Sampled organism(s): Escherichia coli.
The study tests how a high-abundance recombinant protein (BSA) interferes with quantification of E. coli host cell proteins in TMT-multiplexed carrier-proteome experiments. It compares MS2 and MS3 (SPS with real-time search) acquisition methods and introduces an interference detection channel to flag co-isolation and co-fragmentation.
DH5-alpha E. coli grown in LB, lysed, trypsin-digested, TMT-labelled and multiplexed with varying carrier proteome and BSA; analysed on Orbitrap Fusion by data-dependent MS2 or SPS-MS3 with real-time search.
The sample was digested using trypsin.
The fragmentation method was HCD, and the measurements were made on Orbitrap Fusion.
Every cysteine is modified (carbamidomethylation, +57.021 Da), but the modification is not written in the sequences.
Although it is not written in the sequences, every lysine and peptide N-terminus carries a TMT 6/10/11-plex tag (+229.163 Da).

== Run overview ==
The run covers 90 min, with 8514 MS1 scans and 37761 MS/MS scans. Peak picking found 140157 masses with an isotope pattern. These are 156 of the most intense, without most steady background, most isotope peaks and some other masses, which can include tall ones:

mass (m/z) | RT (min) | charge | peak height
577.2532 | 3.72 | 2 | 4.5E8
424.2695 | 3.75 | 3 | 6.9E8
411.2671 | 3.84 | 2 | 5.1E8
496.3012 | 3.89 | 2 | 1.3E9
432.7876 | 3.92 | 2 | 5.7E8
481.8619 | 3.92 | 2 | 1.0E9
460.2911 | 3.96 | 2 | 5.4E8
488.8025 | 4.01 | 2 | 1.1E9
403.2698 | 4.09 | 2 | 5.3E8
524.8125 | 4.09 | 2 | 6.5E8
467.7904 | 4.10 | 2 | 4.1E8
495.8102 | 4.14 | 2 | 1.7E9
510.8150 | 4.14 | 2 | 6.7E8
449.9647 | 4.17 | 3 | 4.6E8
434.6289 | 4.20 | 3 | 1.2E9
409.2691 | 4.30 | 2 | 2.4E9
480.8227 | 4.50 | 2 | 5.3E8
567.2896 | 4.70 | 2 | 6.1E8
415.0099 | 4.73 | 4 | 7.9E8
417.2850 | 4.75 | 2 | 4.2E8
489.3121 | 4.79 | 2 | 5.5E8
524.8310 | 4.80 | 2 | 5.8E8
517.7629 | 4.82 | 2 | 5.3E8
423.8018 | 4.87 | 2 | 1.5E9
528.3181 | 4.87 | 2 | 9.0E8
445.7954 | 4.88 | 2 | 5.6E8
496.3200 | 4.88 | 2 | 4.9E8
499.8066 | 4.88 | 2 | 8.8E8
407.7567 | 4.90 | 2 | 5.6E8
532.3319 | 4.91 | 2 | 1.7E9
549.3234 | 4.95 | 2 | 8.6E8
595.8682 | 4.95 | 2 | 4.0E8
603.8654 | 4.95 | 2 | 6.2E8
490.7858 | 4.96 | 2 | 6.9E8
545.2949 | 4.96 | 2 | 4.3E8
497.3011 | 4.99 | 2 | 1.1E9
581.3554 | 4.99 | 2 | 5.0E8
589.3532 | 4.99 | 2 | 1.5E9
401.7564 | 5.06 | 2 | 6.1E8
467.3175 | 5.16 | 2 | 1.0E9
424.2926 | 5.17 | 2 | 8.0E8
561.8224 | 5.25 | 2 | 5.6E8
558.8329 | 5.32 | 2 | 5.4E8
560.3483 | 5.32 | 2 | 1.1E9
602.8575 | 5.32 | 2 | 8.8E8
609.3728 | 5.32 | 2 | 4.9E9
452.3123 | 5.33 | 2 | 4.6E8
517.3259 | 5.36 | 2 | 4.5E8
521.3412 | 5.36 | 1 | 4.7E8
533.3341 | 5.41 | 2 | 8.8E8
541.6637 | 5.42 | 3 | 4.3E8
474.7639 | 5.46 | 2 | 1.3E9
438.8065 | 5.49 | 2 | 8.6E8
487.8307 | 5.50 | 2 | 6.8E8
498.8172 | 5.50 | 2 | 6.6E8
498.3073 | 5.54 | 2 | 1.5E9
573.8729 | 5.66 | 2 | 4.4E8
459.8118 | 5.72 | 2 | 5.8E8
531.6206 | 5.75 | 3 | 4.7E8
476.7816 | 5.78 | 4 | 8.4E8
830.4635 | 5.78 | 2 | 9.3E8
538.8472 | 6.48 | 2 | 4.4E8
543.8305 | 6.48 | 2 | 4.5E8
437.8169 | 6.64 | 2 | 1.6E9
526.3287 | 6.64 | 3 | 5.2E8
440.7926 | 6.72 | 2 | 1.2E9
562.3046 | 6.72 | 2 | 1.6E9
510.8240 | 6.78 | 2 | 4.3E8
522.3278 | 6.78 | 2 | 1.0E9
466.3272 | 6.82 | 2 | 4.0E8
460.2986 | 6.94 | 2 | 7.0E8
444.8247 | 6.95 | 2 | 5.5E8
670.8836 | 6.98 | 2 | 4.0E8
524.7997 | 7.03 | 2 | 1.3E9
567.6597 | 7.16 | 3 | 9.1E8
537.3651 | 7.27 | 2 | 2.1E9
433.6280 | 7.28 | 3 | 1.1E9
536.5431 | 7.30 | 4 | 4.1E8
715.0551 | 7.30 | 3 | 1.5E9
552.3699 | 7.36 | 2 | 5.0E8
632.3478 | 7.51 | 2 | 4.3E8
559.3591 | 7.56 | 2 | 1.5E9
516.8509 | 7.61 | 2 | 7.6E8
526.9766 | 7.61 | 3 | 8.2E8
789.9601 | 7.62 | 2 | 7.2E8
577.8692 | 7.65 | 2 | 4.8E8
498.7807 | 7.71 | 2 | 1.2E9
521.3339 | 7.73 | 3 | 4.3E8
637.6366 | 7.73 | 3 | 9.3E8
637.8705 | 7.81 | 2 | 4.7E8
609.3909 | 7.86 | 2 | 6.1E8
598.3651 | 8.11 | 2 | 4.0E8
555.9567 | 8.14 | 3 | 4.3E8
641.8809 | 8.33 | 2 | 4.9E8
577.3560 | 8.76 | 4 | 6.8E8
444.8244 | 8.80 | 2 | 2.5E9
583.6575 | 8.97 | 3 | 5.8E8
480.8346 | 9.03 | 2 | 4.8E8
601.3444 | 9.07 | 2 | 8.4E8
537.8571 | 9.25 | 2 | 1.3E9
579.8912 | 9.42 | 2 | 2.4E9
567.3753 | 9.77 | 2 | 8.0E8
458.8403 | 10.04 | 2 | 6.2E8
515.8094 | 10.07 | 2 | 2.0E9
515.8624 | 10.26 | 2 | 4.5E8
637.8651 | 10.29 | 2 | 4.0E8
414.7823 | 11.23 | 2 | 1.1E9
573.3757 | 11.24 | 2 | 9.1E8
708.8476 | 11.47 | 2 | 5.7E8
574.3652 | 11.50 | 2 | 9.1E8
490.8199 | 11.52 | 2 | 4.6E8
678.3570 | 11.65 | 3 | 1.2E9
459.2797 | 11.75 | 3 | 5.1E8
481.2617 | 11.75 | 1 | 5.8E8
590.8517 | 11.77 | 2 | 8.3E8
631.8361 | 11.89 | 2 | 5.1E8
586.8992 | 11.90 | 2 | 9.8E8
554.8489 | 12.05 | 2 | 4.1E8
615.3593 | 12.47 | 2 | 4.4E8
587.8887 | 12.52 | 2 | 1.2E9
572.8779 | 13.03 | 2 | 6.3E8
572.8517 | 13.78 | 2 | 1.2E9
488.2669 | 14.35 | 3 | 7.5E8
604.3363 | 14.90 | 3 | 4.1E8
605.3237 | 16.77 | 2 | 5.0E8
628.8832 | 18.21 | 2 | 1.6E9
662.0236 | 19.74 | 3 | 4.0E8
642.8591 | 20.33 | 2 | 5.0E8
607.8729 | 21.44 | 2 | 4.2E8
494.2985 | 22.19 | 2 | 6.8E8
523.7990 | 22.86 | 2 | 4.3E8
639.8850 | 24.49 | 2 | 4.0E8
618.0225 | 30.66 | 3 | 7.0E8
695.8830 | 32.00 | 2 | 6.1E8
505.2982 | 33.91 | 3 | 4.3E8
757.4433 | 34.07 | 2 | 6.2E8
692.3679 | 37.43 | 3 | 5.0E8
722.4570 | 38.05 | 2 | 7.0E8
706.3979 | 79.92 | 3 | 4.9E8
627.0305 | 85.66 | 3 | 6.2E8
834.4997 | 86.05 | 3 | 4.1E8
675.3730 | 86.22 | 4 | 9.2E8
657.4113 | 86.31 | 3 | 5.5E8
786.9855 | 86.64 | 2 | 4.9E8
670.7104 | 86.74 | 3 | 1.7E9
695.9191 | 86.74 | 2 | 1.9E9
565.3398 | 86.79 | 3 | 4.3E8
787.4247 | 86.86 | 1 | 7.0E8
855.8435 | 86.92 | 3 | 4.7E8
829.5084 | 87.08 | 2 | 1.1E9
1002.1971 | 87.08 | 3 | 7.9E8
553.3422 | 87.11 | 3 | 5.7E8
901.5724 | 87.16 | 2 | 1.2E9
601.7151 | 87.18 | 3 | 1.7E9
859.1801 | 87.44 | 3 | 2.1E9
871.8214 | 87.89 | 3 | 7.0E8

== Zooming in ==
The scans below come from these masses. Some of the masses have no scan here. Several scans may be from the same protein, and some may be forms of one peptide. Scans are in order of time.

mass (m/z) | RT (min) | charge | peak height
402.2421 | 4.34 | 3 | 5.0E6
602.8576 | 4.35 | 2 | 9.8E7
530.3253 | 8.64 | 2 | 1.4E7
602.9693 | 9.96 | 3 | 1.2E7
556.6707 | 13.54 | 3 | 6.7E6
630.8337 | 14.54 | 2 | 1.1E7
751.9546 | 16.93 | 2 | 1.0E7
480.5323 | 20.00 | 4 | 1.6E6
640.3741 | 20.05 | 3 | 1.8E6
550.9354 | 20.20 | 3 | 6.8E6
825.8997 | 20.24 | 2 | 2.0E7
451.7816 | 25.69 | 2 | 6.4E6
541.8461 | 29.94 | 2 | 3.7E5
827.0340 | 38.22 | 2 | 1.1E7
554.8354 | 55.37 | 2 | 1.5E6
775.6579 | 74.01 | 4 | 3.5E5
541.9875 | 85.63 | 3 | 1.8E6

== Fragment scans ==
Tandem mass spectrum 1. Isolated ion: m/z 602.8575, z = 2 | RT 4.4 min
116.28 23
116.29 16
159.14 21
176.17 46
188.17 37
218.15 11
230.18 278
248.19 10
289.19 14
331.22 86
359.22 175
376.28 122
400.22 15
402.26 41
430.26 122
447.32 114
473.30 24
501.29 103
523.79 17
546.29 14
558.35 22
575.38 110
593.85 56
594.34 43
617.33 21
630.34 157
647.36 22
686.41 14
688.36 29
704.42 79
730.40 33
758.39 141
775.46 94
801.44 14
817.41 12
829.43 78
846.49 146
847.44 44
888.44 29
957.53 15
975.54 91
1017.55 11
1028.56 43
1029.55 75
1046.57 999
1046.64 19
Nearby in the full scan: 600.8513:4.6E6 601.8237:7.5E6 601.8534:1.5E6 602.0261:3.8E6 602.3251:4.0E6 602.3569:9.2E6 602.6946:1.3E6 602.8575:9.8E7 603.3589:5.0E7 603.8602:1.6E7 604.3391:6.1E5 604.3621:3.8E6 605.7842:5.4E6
Fragment annotation:
- 376.28: y1 +K
- 447.32: y2 +A
- 575.38: y3 +Q
- 704.42: y4 +E
- 775.46: y5 +A
- 846.49: y6 +A
- 359.22: b1 +E
- 430.26: b2 +A
- 501.29: b3 +A
- 630.34: b4 +E
- 758.39: b5 +Q
- 829.43: b6 +A
- 558.35: y3-NH3
- 686.41: y4-H2O
- 331.22: a1
- 402.26: a2
- 473.30: a3
- 730.40: a5
- 801.44: a6
- 593.85: precursor-H2O++
- 594.34: precursor-NH3++
First choice: EAAEQAK (confidence 0.99)

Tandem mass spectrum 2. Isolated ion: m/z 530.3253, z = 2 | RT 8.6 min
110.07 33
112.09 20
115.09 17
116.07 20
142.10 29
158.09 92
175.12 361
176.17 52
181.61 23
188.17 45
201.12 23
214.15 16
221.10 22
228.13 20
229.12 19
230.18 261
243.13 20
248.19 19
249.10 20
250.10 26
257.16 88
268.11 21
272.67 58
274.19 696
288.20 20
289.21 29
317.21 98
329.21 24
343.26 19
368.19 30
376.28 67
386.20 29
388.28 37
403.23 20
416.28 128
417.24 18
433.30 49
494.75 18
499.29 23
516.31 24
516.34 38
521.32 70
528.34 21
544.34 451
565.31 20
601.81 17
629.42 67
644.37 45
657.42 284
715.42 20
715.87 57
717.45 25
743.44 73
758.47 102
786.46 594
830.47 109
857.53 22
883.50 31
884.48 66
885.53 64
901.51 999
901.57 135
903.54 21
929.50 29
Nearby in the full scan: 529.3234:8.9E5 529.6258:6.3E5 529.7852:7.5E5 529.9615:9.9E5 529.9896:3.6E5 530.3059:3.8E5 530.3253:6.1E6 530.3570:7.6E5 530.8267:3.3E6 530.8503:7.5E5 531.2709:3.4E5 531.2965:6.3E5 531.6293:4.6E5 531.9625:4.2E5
Fragment annotation:
- 175.12: y1 +R
- 274.19: y2 +V
- 403.23: y3 +E
- 516.31: y4 +I
- 644.37: y5 +Q
- 743.44: y6 +V
- 317.21: b1 +S
- 416.28: b2 +V
- 544.34: b3 +Q
- 657.42: b4 +I
- 786.46: b5 +E
- 885.53: b6 +V
- 158.09: y1-NH3
- 257.16: y2-NH3
- 386.20: y3-NH3
- 499.29: y4-NH3
- 388.28: a2
- 516.34: a3
- 629.42: a4
- 758.47: a5
- 857.53: a6
- 521.32: precursor-H2O++
- 201.12: internal EV-CO
- 228.13: internal VQ
- 229.12: internal EV
- 243.13: internal IE
- 112.09: imm R-NH3
First choice: SVQIEVR (confidence 0.98)

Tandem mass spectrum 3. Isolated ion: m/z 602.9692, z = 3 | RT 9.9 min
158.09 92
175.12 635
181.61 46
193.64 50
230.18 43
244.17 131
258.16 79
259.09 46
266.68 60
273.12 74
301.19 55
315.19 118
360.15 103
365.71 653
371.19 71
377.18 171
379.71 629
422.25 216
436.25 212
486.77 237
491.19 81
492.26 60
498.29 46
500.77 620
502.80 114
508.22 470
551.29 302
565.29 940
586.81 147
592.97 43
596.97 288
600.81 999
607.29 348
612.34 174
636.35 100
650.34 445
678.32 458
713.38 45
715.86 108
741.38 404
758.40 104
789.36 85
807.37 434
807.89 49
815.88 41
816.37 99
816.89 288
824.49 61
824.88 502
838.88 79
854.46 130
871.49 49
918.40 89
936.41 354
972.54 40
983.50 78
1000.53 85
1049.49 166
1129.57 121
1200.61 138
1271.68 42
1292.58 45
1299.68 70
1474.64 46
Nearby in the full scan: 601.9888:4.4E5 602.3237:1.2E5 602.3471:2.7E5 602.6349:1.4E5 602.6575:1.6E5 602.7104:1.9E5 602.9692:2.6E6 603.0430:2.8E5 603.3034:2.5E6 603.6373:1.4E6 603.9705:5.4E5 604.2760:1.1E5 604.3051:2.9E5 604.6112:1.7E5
Fragment annotation:
- 175.12: y1 +R
- 377.18: y3 +SD
- 508.22: y4 +M
- 607.29: y5 +V
- 678.32: y6 +A
- 807.37: y7 +E
- 936.41: y8 +E
- 1049.49: y9 +L
- 1292.58: y11 +NE
- 193.64: b1++ +R
- 258.16: b2++ +E
- 315.19: b3++ +N
- 758.40: b4 +E
- 379.71: b4++
- 871.49: b5 +L
- 436.25: b5++
- 1000.53: b6 +E
- 500.77: b6++
- 1129.57: b7 +E
- 565.29: b7++
- 1200.61: b8 +A
- 600.81: b8++
- 1299.68: b9 +V
- 650.34: b9++
- 715.86: b10++ +M
- 816.89: b12++ +SD
- 158.09: y1-NH3
- 273.12: y2-NH3
- 360.15: y3-NH3
- 491.19: y4-NH3
- 789.36: y7-H2O
- 918.40: y8-H2O
- 498.29: b2-NH3
- 612.34: b3-NH3
- 741.38: b4-NH3
- 371.19: b4-NH3++
- 854.46: b5-NH3
- 983.50: b6-NH3
- 492.26: b6-NH3++
- 807.89: b12-H2O++
- 972.54: a6
- 1271.68: a9
- 596.97: precursor-H2O+++
- 259.09: internal EE
First choice: RENELEEAVMSDR (confidence 0.99)

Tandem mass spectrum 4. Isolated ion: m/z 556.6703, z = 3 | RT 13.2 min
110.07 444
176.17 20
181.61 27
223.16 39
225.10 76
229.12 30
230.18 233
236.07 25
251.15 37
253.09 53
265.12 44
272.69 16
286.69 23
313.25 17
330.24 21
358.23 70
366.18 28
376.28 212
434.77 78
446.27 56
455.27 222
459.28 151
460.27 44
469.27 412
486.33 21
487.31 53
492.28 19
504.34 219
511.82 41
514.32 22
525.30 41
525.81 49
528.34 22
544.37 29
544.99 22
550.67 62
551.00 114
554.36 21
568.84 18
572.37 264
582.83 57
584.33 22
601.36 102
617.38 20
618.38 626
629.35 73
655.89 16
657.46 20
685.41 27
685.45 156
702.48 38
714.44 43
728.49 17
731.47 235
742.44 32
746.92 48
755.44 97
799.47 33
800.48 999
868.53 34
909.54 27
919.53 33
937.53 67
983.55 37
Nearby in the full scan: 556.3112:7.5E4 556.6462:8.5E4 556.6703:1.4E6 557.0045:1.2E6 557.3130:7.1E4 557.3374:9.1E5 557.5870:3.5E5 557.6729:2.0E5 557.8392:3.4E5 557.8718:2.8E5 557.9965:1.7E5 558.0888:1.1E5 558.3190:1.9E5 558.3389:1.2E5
Fragment annotation:
- 376.28: y1 +K
- 504.34: y2 +Q
- 618.38: y3 +N
- 731.47: y4 +L
- 868.53: y5 +H
- 434.77: y5++
- 983.55: y6 +D
- 492.28: y6++
- 655.89: y9++ +TLI
- 358.23: b1 +Q
- 459.28: b2 +T
- 572.37: b3 +L
- 685.45: b4 +I
- 800.48: b5 +D
- 937.53: b6 +H
- 469.27: b6++
- 525.81: b7++ +L
- 582.83: b8++ +N
- 486.33: y2-H2O
- 487.31: y2-NH3
- 601.36: y3-NH3
- 714.44: y4-NH3
- 554.36: b3-H2O
- 919.53: b6-H2O
- 460.27: b6-H2O++
- 330.24: a1
- 544.37: a3
- 657.46: a4
- 909.54: a6
- 550.67: precursor-H2O+++
- 551.00: precursor-NH3+++
- 223.16: internal HL-CO
- 225.10: internal DH-CO
- 229.12: internal ID
- 251.15: internal HL
- 253.09: internal DH
- 366.18: internal IDH
- 110.07: imm H
First choice: QTLIDHLNQK (confidence 0.99)

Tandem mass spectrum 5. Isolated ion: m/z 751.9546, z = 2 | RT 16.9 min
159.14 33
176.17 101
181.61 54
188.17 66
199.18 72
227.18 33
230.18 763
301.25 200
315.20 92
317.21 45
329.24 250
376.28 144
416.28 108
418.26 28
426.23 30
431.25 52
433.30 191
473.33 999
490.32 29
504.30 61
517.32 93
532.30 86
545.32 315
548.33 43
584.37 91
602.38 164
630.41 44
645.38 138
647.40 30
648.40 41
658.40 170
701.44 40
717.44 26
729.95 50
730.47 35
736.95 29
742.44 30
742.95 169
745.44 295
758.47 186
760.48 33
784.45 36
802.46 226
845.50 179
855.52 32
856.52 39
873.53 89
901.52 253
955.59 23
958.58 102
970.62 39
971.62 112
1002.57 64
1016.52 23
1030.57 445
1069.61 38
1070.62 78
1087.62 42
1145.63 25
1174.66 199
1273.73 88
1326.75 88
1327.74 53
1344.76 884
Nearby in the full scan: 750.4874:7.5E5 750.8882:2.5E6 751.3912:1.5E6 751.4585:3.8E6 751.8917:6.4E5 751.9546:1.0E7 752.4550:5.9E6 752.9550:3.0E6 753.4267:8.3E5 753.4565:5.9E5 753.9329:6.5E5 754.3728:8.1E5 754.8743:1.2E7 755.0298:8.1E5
Fragment annotation:
- 376.28: y1 +K
- 433.30: y2 +G
- 490.32: y3 +G
- 648.40: y5 +GT
- 745.44: y6 +P
- 317.21: b1 +S
- 418.26: b2 +T
- 645.38: b4 +LN
- 758.47: b5 +I
- 855.52: b6 +P
- 1070.62: b9 +GTG
- 416.28: y2-NH3
- 730.47: a5
- 742.95: precursor-H2O++
First choice: STLNIPGTGGK (confidence 0.90); alternatively STNLIPGTGGK (confidence 0.05)
Looks chimeric with: SNTPILVDGK [z=2] - b2 431.25, b3 532.30, y3 548.33, y4 647.40, b5 742.44, y5 760.48, y7 970.62

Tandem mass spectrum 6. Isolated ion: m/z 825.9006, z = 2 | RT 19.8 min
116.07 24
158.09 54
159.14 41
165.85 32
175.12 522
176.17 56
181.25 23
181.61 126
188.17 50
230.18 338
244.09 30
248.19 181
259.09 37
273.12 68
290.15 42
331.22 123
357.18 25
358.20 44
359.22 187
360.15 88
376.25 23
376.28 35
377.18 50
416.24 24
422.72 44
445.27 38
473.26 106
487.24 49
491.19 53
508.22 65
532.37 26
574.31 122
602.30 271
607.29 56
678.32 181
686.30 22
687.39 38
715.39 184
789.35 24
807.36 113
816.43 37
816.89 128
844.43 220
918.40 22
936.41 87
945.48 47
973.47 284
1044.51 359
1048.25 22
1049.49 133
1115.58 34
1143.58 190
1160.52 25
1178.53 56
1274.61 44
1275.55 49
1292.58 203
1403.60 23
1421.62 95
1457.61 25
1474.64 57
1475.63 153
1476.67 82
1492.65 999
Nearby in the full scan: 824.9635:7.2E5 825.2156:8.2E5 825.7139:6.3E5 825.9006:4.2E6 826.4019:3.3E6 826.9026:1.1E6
Relative to scan 3, the neutral mass is about 156.10 Da lighter. Recurring here: scan 3's y3, y4, y5, y6, y7, y8, y9 and y11. Shifted by that mass: scan 3's b4 to 602.30 (b3 here), b5 to 715.39 (b4 here), b6 to 844.43 (b5 here), b7 to 973.47 (b6 here), b8 to 1044.51 (b7 here).
Fragment annotation:
- 175.12: y1 +R
- 290.15: y2 +D
- 377.18: y3 +S
- 508.22: y4 +M
- 607.29: y5 +V
- 678.32: y6 +A
- 807.36: y7 +E
- 936.41: y8 +E
- 1049.49: y9 +L
- 1178.53: y10 +E
- 1292.58: y11 +N
- 602.30: b3 +ENE
- 715.39: b4 +L
- 844.43: b5 +E
- 973.47: b6 +E
- 1044.51: b7 +A
- 1143.58: b8 +V
- 1274.61: b9 +M
- 1476.67: b11 +SD
- 158.09: y1-NH3
- 273.12: y2-NH3
- 360.15: y3-NH3
- 491.19: y4-NH3
- 789.35: y7-H2O
- 918.40: y8-H2O
- 1160.52: y10-H2O
- 1275.55: y11-NH3
- 816.43: a5
- 945.48: a6
- 1115.58: a8
- 816.89: precursor-H2O++
- 244.09: internal NE
- 259.09: internal EE
- 357.18: internal NEL
First choice: ENELEEAVMSDR (confidence 0.99)

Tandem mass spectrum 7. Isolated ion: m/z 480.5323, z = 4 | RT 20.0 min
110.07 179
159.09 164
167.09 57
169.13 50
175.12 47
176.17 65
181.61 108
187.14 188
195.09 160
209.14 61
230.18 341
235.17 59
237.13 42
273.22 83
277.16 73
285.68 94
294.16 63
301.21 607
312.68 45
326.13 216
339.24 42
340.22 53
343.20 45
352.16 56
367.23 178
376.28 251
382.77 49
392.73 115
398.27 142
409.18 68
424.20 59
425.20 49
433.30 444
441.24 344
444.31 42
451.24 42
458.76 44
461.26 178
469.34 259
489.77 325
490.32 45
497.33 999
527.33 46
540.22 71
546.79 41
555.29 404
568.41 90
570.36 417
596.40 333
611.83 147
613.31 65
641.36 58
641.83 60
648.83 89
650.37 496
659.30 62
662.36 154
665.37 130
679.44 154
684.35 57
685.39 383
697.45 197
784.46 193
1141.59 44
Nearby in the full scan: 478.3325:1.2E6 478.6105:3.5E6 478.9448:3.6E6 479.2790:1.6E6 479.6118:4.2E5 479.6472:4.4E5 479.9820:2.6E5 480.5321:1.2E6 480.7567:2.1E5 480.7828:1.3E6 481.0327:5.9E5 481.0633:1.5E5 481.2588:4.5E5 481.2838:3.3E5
Fragment annotation:
- 376.28: y1 +K
- 433.30: y2 +G
- 570.36: y3 +H
- 285.68: y3++
- 685.39: y4 +D
- 343.20: y4++
- 784.46: y5 +V
- 392.73: y5++
- 461.26: y6++ +H
- 489.77: y7++ +G
- 555.29: y8++ +M
- 611.83: y9++ +I
- 662.36: y10++ +T
- 301.21: b1 +A
- 398.27: b2 +P
- 497.33: b3 +V
- 596.40: b4 +V
- 697.45: b5 +T
- 546.79: y8-NH3++
- 679.44: b5-H2O
- 273.22: a1
- 469.34: a3
- 568.41: a4
- 167.09: internal GH-CO
- 195.09: internal GH
- 209.14: internal HV-CO
- 237.13: internal HV
- 294.16: internal GHV
- 326.13: internal MGH
- 352.16: internal HVD
- 110.07: imm H
First choice: APVVTIMGHVDHGK (confidence 0.99)

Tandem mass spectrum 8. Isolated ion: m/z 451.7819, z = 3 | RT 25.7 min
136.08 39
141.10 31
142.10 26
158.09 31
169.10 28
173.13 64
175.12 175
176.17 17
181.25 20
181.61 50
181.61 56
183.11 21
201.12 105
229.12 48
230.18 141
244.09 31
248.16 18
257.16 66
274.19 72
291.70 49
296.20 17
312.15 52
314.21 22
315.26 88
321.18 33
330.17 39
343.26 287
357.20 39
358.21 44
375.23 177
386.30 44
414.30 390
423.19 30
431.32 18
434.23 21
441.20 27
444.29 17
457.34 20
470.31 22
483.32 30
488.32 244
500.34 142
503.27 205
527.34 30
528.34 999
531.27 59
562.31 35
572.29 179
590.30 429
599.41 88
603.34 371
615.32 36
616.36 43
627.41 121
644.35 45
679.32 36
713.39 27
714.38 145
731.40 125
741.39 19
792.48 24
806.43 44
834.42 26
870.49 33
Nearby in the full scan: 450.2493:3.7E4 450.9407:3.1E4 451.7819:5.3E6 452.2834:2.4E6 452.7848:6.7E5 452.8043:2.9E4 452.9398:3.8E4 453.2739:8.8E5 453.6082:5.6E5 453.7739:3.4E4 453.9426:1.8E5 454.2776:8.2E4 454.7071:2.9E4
Fragment annotation: no assignments
First choice: no peptide assigned

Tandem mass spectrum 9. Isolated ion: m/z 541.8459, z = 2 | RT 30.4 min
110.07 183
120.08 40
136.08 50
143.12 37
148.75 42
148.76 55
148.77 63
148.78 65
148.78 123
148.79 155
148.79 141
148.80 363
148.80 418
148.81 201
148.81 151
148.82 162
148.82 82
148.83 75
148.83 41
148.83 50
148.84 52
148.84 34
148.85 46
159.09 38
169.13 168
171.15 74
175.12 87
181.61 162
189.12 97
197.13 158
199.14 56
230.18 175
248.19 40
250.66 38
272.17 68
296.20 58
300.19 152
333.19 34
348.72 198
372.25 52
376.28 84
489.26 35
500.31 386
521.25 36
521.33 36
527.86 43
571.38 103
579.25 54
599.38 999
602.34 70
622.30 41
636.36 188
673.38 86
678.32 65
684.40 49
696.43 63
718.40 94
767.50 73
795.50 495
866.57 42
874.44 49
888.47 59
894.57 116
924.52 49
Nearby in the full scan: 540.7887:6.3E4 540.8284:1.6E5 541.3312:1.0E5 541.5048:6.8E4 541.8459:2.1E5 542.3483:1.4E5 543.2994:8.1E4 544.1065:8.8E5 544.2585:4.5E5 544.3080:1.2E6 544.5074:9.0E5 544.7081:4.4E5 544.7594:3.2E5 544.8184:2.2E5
Fragment annotation:
- 189.12: y2 +VA
- 372.25: b2 +AA
- 500.31: b3 +Q
- 599.38: b4 +V
- 696.43: b5 +P
- 795.50: b6 +V
- 894.57: b7 +V
- 571.38: a4
- 767.50: a6
- 866.57: a7
First choice: AAQVPVVVA (confidence 0.98)

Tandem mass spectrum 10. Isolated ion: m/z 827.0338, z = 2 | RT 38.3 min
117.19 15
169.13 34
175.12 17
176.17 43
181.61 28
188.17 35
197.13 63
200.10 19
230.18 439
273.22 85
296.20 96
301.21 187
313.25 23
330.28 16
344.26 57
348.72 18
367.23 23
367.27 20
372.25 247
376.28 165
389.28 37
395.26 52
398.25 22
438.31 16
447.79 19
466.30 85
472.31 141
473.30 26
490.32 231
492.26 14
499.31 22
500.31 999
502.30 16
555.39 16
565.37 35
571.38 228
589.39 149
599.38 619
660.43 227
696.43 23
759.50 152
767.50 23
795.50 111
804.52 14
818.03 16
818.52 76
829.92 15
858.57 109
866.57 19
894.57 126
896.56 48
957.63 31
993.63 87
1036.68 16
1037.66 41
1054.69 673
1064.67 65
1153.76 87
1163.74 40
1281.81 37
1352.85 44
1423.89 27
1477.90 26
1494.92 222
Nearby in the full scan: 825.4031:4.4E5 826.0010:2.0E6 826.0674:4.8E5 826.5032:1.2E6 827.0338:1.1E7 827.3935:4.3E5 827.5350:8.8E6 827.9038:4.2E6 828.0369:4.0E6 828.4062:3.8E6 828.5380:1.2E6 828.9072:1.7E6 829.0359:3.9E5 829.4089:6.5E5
Relative to scan 9, the neutral mass is about 570.38 Da heavier. The peaks in common include that scan's b2, b3, b4, b5, b6 and b7. Shifted by that mass: that scan's y2 to 759.50 (y5 here).
Fragment annotation:
- 376.28: y1 +K
- 490.32: y2 +N
- 589.39: y3 +V
- 660.43: y4 +A
- 759.50: y5 +V
- 858.57: y6 +V
- 957.63: y7 +V
- 1054.69: y8 +P
- 1153.76: y9 +V
- 1281.81: y10 +Q
- 1352.85: y11 +A
- 301.21: b1 +A
- 372.25: b2 +A
- 500.31: b3 +Q
- 599.38: b4 +V
- 696.43: b5 +P
- 795.50: b6 +V
- 894.57: b7 +V
- 993.63: b8 +V
- 1064.67: b9 +A
- 1163.74: b10 +V
- 473.30: y2-NH3
- 571.38: y3-H2O
- 1037.66: y8-NH3
- 273.22: a1
- 344.26: a2
- 472.31: a3
- 767.50: a6
- 866.57: a7
- 1036.68: a9
- 818.03: precursor-H2O++
- 818.52: precursor-NH3++
- 169.13: internal VP-CO
- 197.13: internal VP
- 200.10: internal AQ
- 296.20: internal VPV
- 395.26: internal VPVV
- 466.30: internal PVVVA
- 565.37: internal PVVVAV
First choice: AAQVPVVVAVNK (confidence 0.99)

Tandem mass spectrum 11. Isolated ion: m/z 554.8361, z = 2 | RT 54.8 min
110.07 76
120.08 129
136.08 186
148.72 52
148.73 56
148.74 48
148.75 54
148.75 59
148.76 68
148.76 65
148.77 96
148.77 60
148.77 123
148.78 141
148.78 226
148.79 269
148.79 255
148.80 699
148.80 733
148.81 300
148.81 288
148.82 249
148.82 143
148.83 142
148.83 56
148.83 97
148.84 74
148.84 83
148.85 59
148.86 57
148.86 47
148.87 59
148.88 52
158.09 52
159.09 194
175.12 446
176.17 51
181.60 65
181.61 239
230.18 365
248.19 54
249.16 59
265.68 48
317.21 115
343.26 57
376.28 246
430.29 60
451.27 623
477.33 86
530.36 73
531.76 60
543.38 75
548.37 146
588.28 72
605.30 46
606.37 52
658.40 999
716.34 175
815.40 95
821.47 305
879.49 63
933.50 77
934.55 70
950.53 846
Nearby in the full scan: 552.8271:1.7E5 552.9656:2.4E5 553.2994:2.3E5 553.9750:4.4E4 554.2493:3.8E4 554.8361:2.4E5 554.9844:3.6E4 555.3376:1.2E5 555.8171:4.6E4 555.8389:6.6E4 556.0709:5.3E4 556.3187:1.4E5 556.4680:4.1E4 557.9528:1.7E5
Fragment annotation:
- 175.12: y1 +R
- 451.27: y3 +YI
- 317.21: b1 +S
- 430.29: b2 +L
- 543.38: b3 +L
- 658.40: b4 +D
- 821.47: b5 +Y
- 934.55: b6 +I
- 158.09: y1-NH3
- 136.08: imm Y
First choice: SLLDYIR (confidence 0.95)

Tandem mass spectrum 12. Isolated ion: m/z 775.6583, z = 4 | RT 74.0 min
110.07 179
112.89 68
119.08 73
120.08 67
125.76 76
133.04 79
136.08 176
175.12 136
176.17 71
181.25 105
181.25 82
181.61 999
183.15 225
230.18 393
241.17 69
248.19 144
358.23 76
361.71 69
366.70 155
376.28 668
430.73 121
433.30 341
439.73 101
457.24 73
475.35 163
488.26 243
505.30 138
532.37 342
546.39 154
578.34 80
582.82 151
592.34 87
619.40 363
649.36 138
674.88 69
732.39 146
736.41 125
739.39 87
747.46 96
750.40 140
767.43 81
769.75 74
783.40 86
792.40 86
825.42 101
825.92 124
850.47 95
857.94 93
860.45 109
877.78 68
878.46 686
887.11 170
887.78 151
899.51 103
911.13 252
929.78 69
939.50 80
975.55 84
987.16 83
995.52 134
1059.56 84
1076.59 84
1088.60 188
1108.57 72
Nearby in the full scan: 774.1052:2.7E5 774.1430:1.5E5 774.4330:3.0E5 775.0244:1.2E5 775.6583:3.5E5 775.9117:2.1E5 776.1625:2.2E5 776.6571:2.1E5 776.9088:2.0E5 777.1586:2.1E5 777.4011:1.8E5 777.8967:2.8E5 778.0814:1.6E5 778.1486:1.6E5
Fragment annotation:
- 376.28: y1 +K
- 475.35: y2 +V
- 532.37: y3 +G
- 619.40: y4 +S
- 747.46: y5 +Q
- 975.55: y7 +NN
- 1076.59: y8 +T
- 358.23: b1 +Q
- 505.30: b2 +F
- 592.34: b3 +S
- 649.36: b4 +G
- 750.40: b5 +T
- 878.46: b6 +Q
- 1088.60: b8 +PL
- 1059.56: y8-NH3
- 732.39: b5-H2O
- 860.45: b6-H2O
- 850.47: a6
- 120.08: imm F
- 136.08: imm Y
First choice: QFSGTQPLYTLDGDGTLTNNQSGVK (confidence 0.99)

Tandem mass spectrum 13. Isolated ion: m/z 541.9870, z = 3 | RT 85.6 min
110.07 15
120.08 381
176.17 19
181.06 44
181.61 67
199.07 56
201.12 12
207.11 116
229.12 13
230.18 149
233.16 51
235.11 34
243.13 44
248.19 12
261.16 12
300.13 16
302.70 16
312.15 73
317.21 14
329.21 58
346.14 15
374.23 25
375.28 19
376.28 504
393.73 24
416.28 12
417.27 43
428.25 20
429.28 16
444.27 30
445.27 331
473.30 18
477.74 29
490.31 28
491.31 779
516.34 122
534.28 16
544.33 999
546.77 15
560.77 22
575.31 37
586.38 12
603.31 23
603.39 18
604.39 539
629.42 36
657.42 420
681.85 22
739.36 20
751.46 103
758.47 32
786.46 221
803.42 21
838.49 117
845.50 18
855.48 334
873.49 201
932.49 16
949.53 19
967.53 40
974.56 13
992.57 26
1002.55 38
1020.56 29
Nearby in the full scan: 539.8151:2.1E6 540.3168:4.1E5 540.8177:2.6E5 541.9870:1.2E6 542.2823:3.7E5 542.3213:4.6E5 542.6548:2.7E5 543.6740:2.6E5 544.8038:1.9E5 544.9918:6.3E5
Fragment annotation:
- 376.28: y1 +K
- 491.31: y2 +D
- 604.39: y3 +L
- 302.70: y3++
- 751.46: y4 +F
- 838.49: y5 +S
- 967.53: y6 +E
- 317.21: b1 +S
- 374.23: b2 +G
- 445.27: b3 +A
- 544.33: b4 +V
- 657.42: b5 +I
- 786.46: b6 +E
- 873.49: b7 +S
- 1020.56: b8 +F
- 473.30: y2-H2O
- 586.38: y3-H2O
- 949.53: y6-H2O
- 855.48: b7-H2O
- 1002.55: b8-H2O
- 417.27: a3
- 516.34: a4
- 629.42: a5
- 758.47: a6
- 845.50: a7
- 992.57: a8
- 201.12: internal LD-CO
- 229.12: internal LD
- 243.13: internal IE
- 120.08: imm F
First choice: SGAVIESFLDK (confidence 0.99)

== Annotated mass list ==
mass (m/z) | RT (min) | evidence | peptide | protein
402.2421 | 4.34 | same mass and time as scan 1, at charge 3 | EAAEQAK | infB
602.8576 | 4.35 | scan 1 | EAAEQAK | infB
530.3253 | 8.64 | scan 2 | SVQIEVR | infB
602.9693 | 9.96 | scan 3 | RENELEEAVMSDR | infB
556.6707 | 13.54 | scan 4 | QTLIDHLNQK | infB
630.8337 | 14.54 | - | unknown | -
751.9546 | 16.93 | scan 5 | STLNIPGTGGK | infB
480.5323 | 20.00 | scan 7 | APVVTIMGHVDHGK | infB
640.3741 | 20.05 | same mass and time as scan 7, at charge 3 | APVVTIMGHVDHGK | infB
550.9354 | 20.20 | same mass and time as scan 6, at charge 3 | ENELEEAVMSDR | infB
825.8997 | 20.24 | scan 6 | ENELEEAVMSDR | infB
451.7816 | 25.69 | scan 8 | unknown | -
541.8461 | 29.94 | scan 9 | AAQVPVVVA | infB
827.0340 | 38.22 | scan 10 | AAQVPVVVAVNK | infB
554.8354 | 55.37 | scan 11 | SLLDYIR | infB
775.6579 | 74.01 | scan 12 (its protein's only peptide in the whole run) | QFSGTQPLYTLDGDGTLTNNQSGVK | malF (rests on one peptide)
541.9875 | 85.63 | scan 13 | SGAVIESFLDK | infB

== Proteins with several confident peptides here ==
- Scans 1, 2, 3, 4, 5, 6, 7, 9, 10, 11 and 13: 11 peptides of Translation initiation factor IF-2 (infB, P0A706). These scans cover residues 43-52, 67-77, 80-86, 135-141, 369-381, 391-404, 406-412, 488-499 and 566-576 of its 890 residues.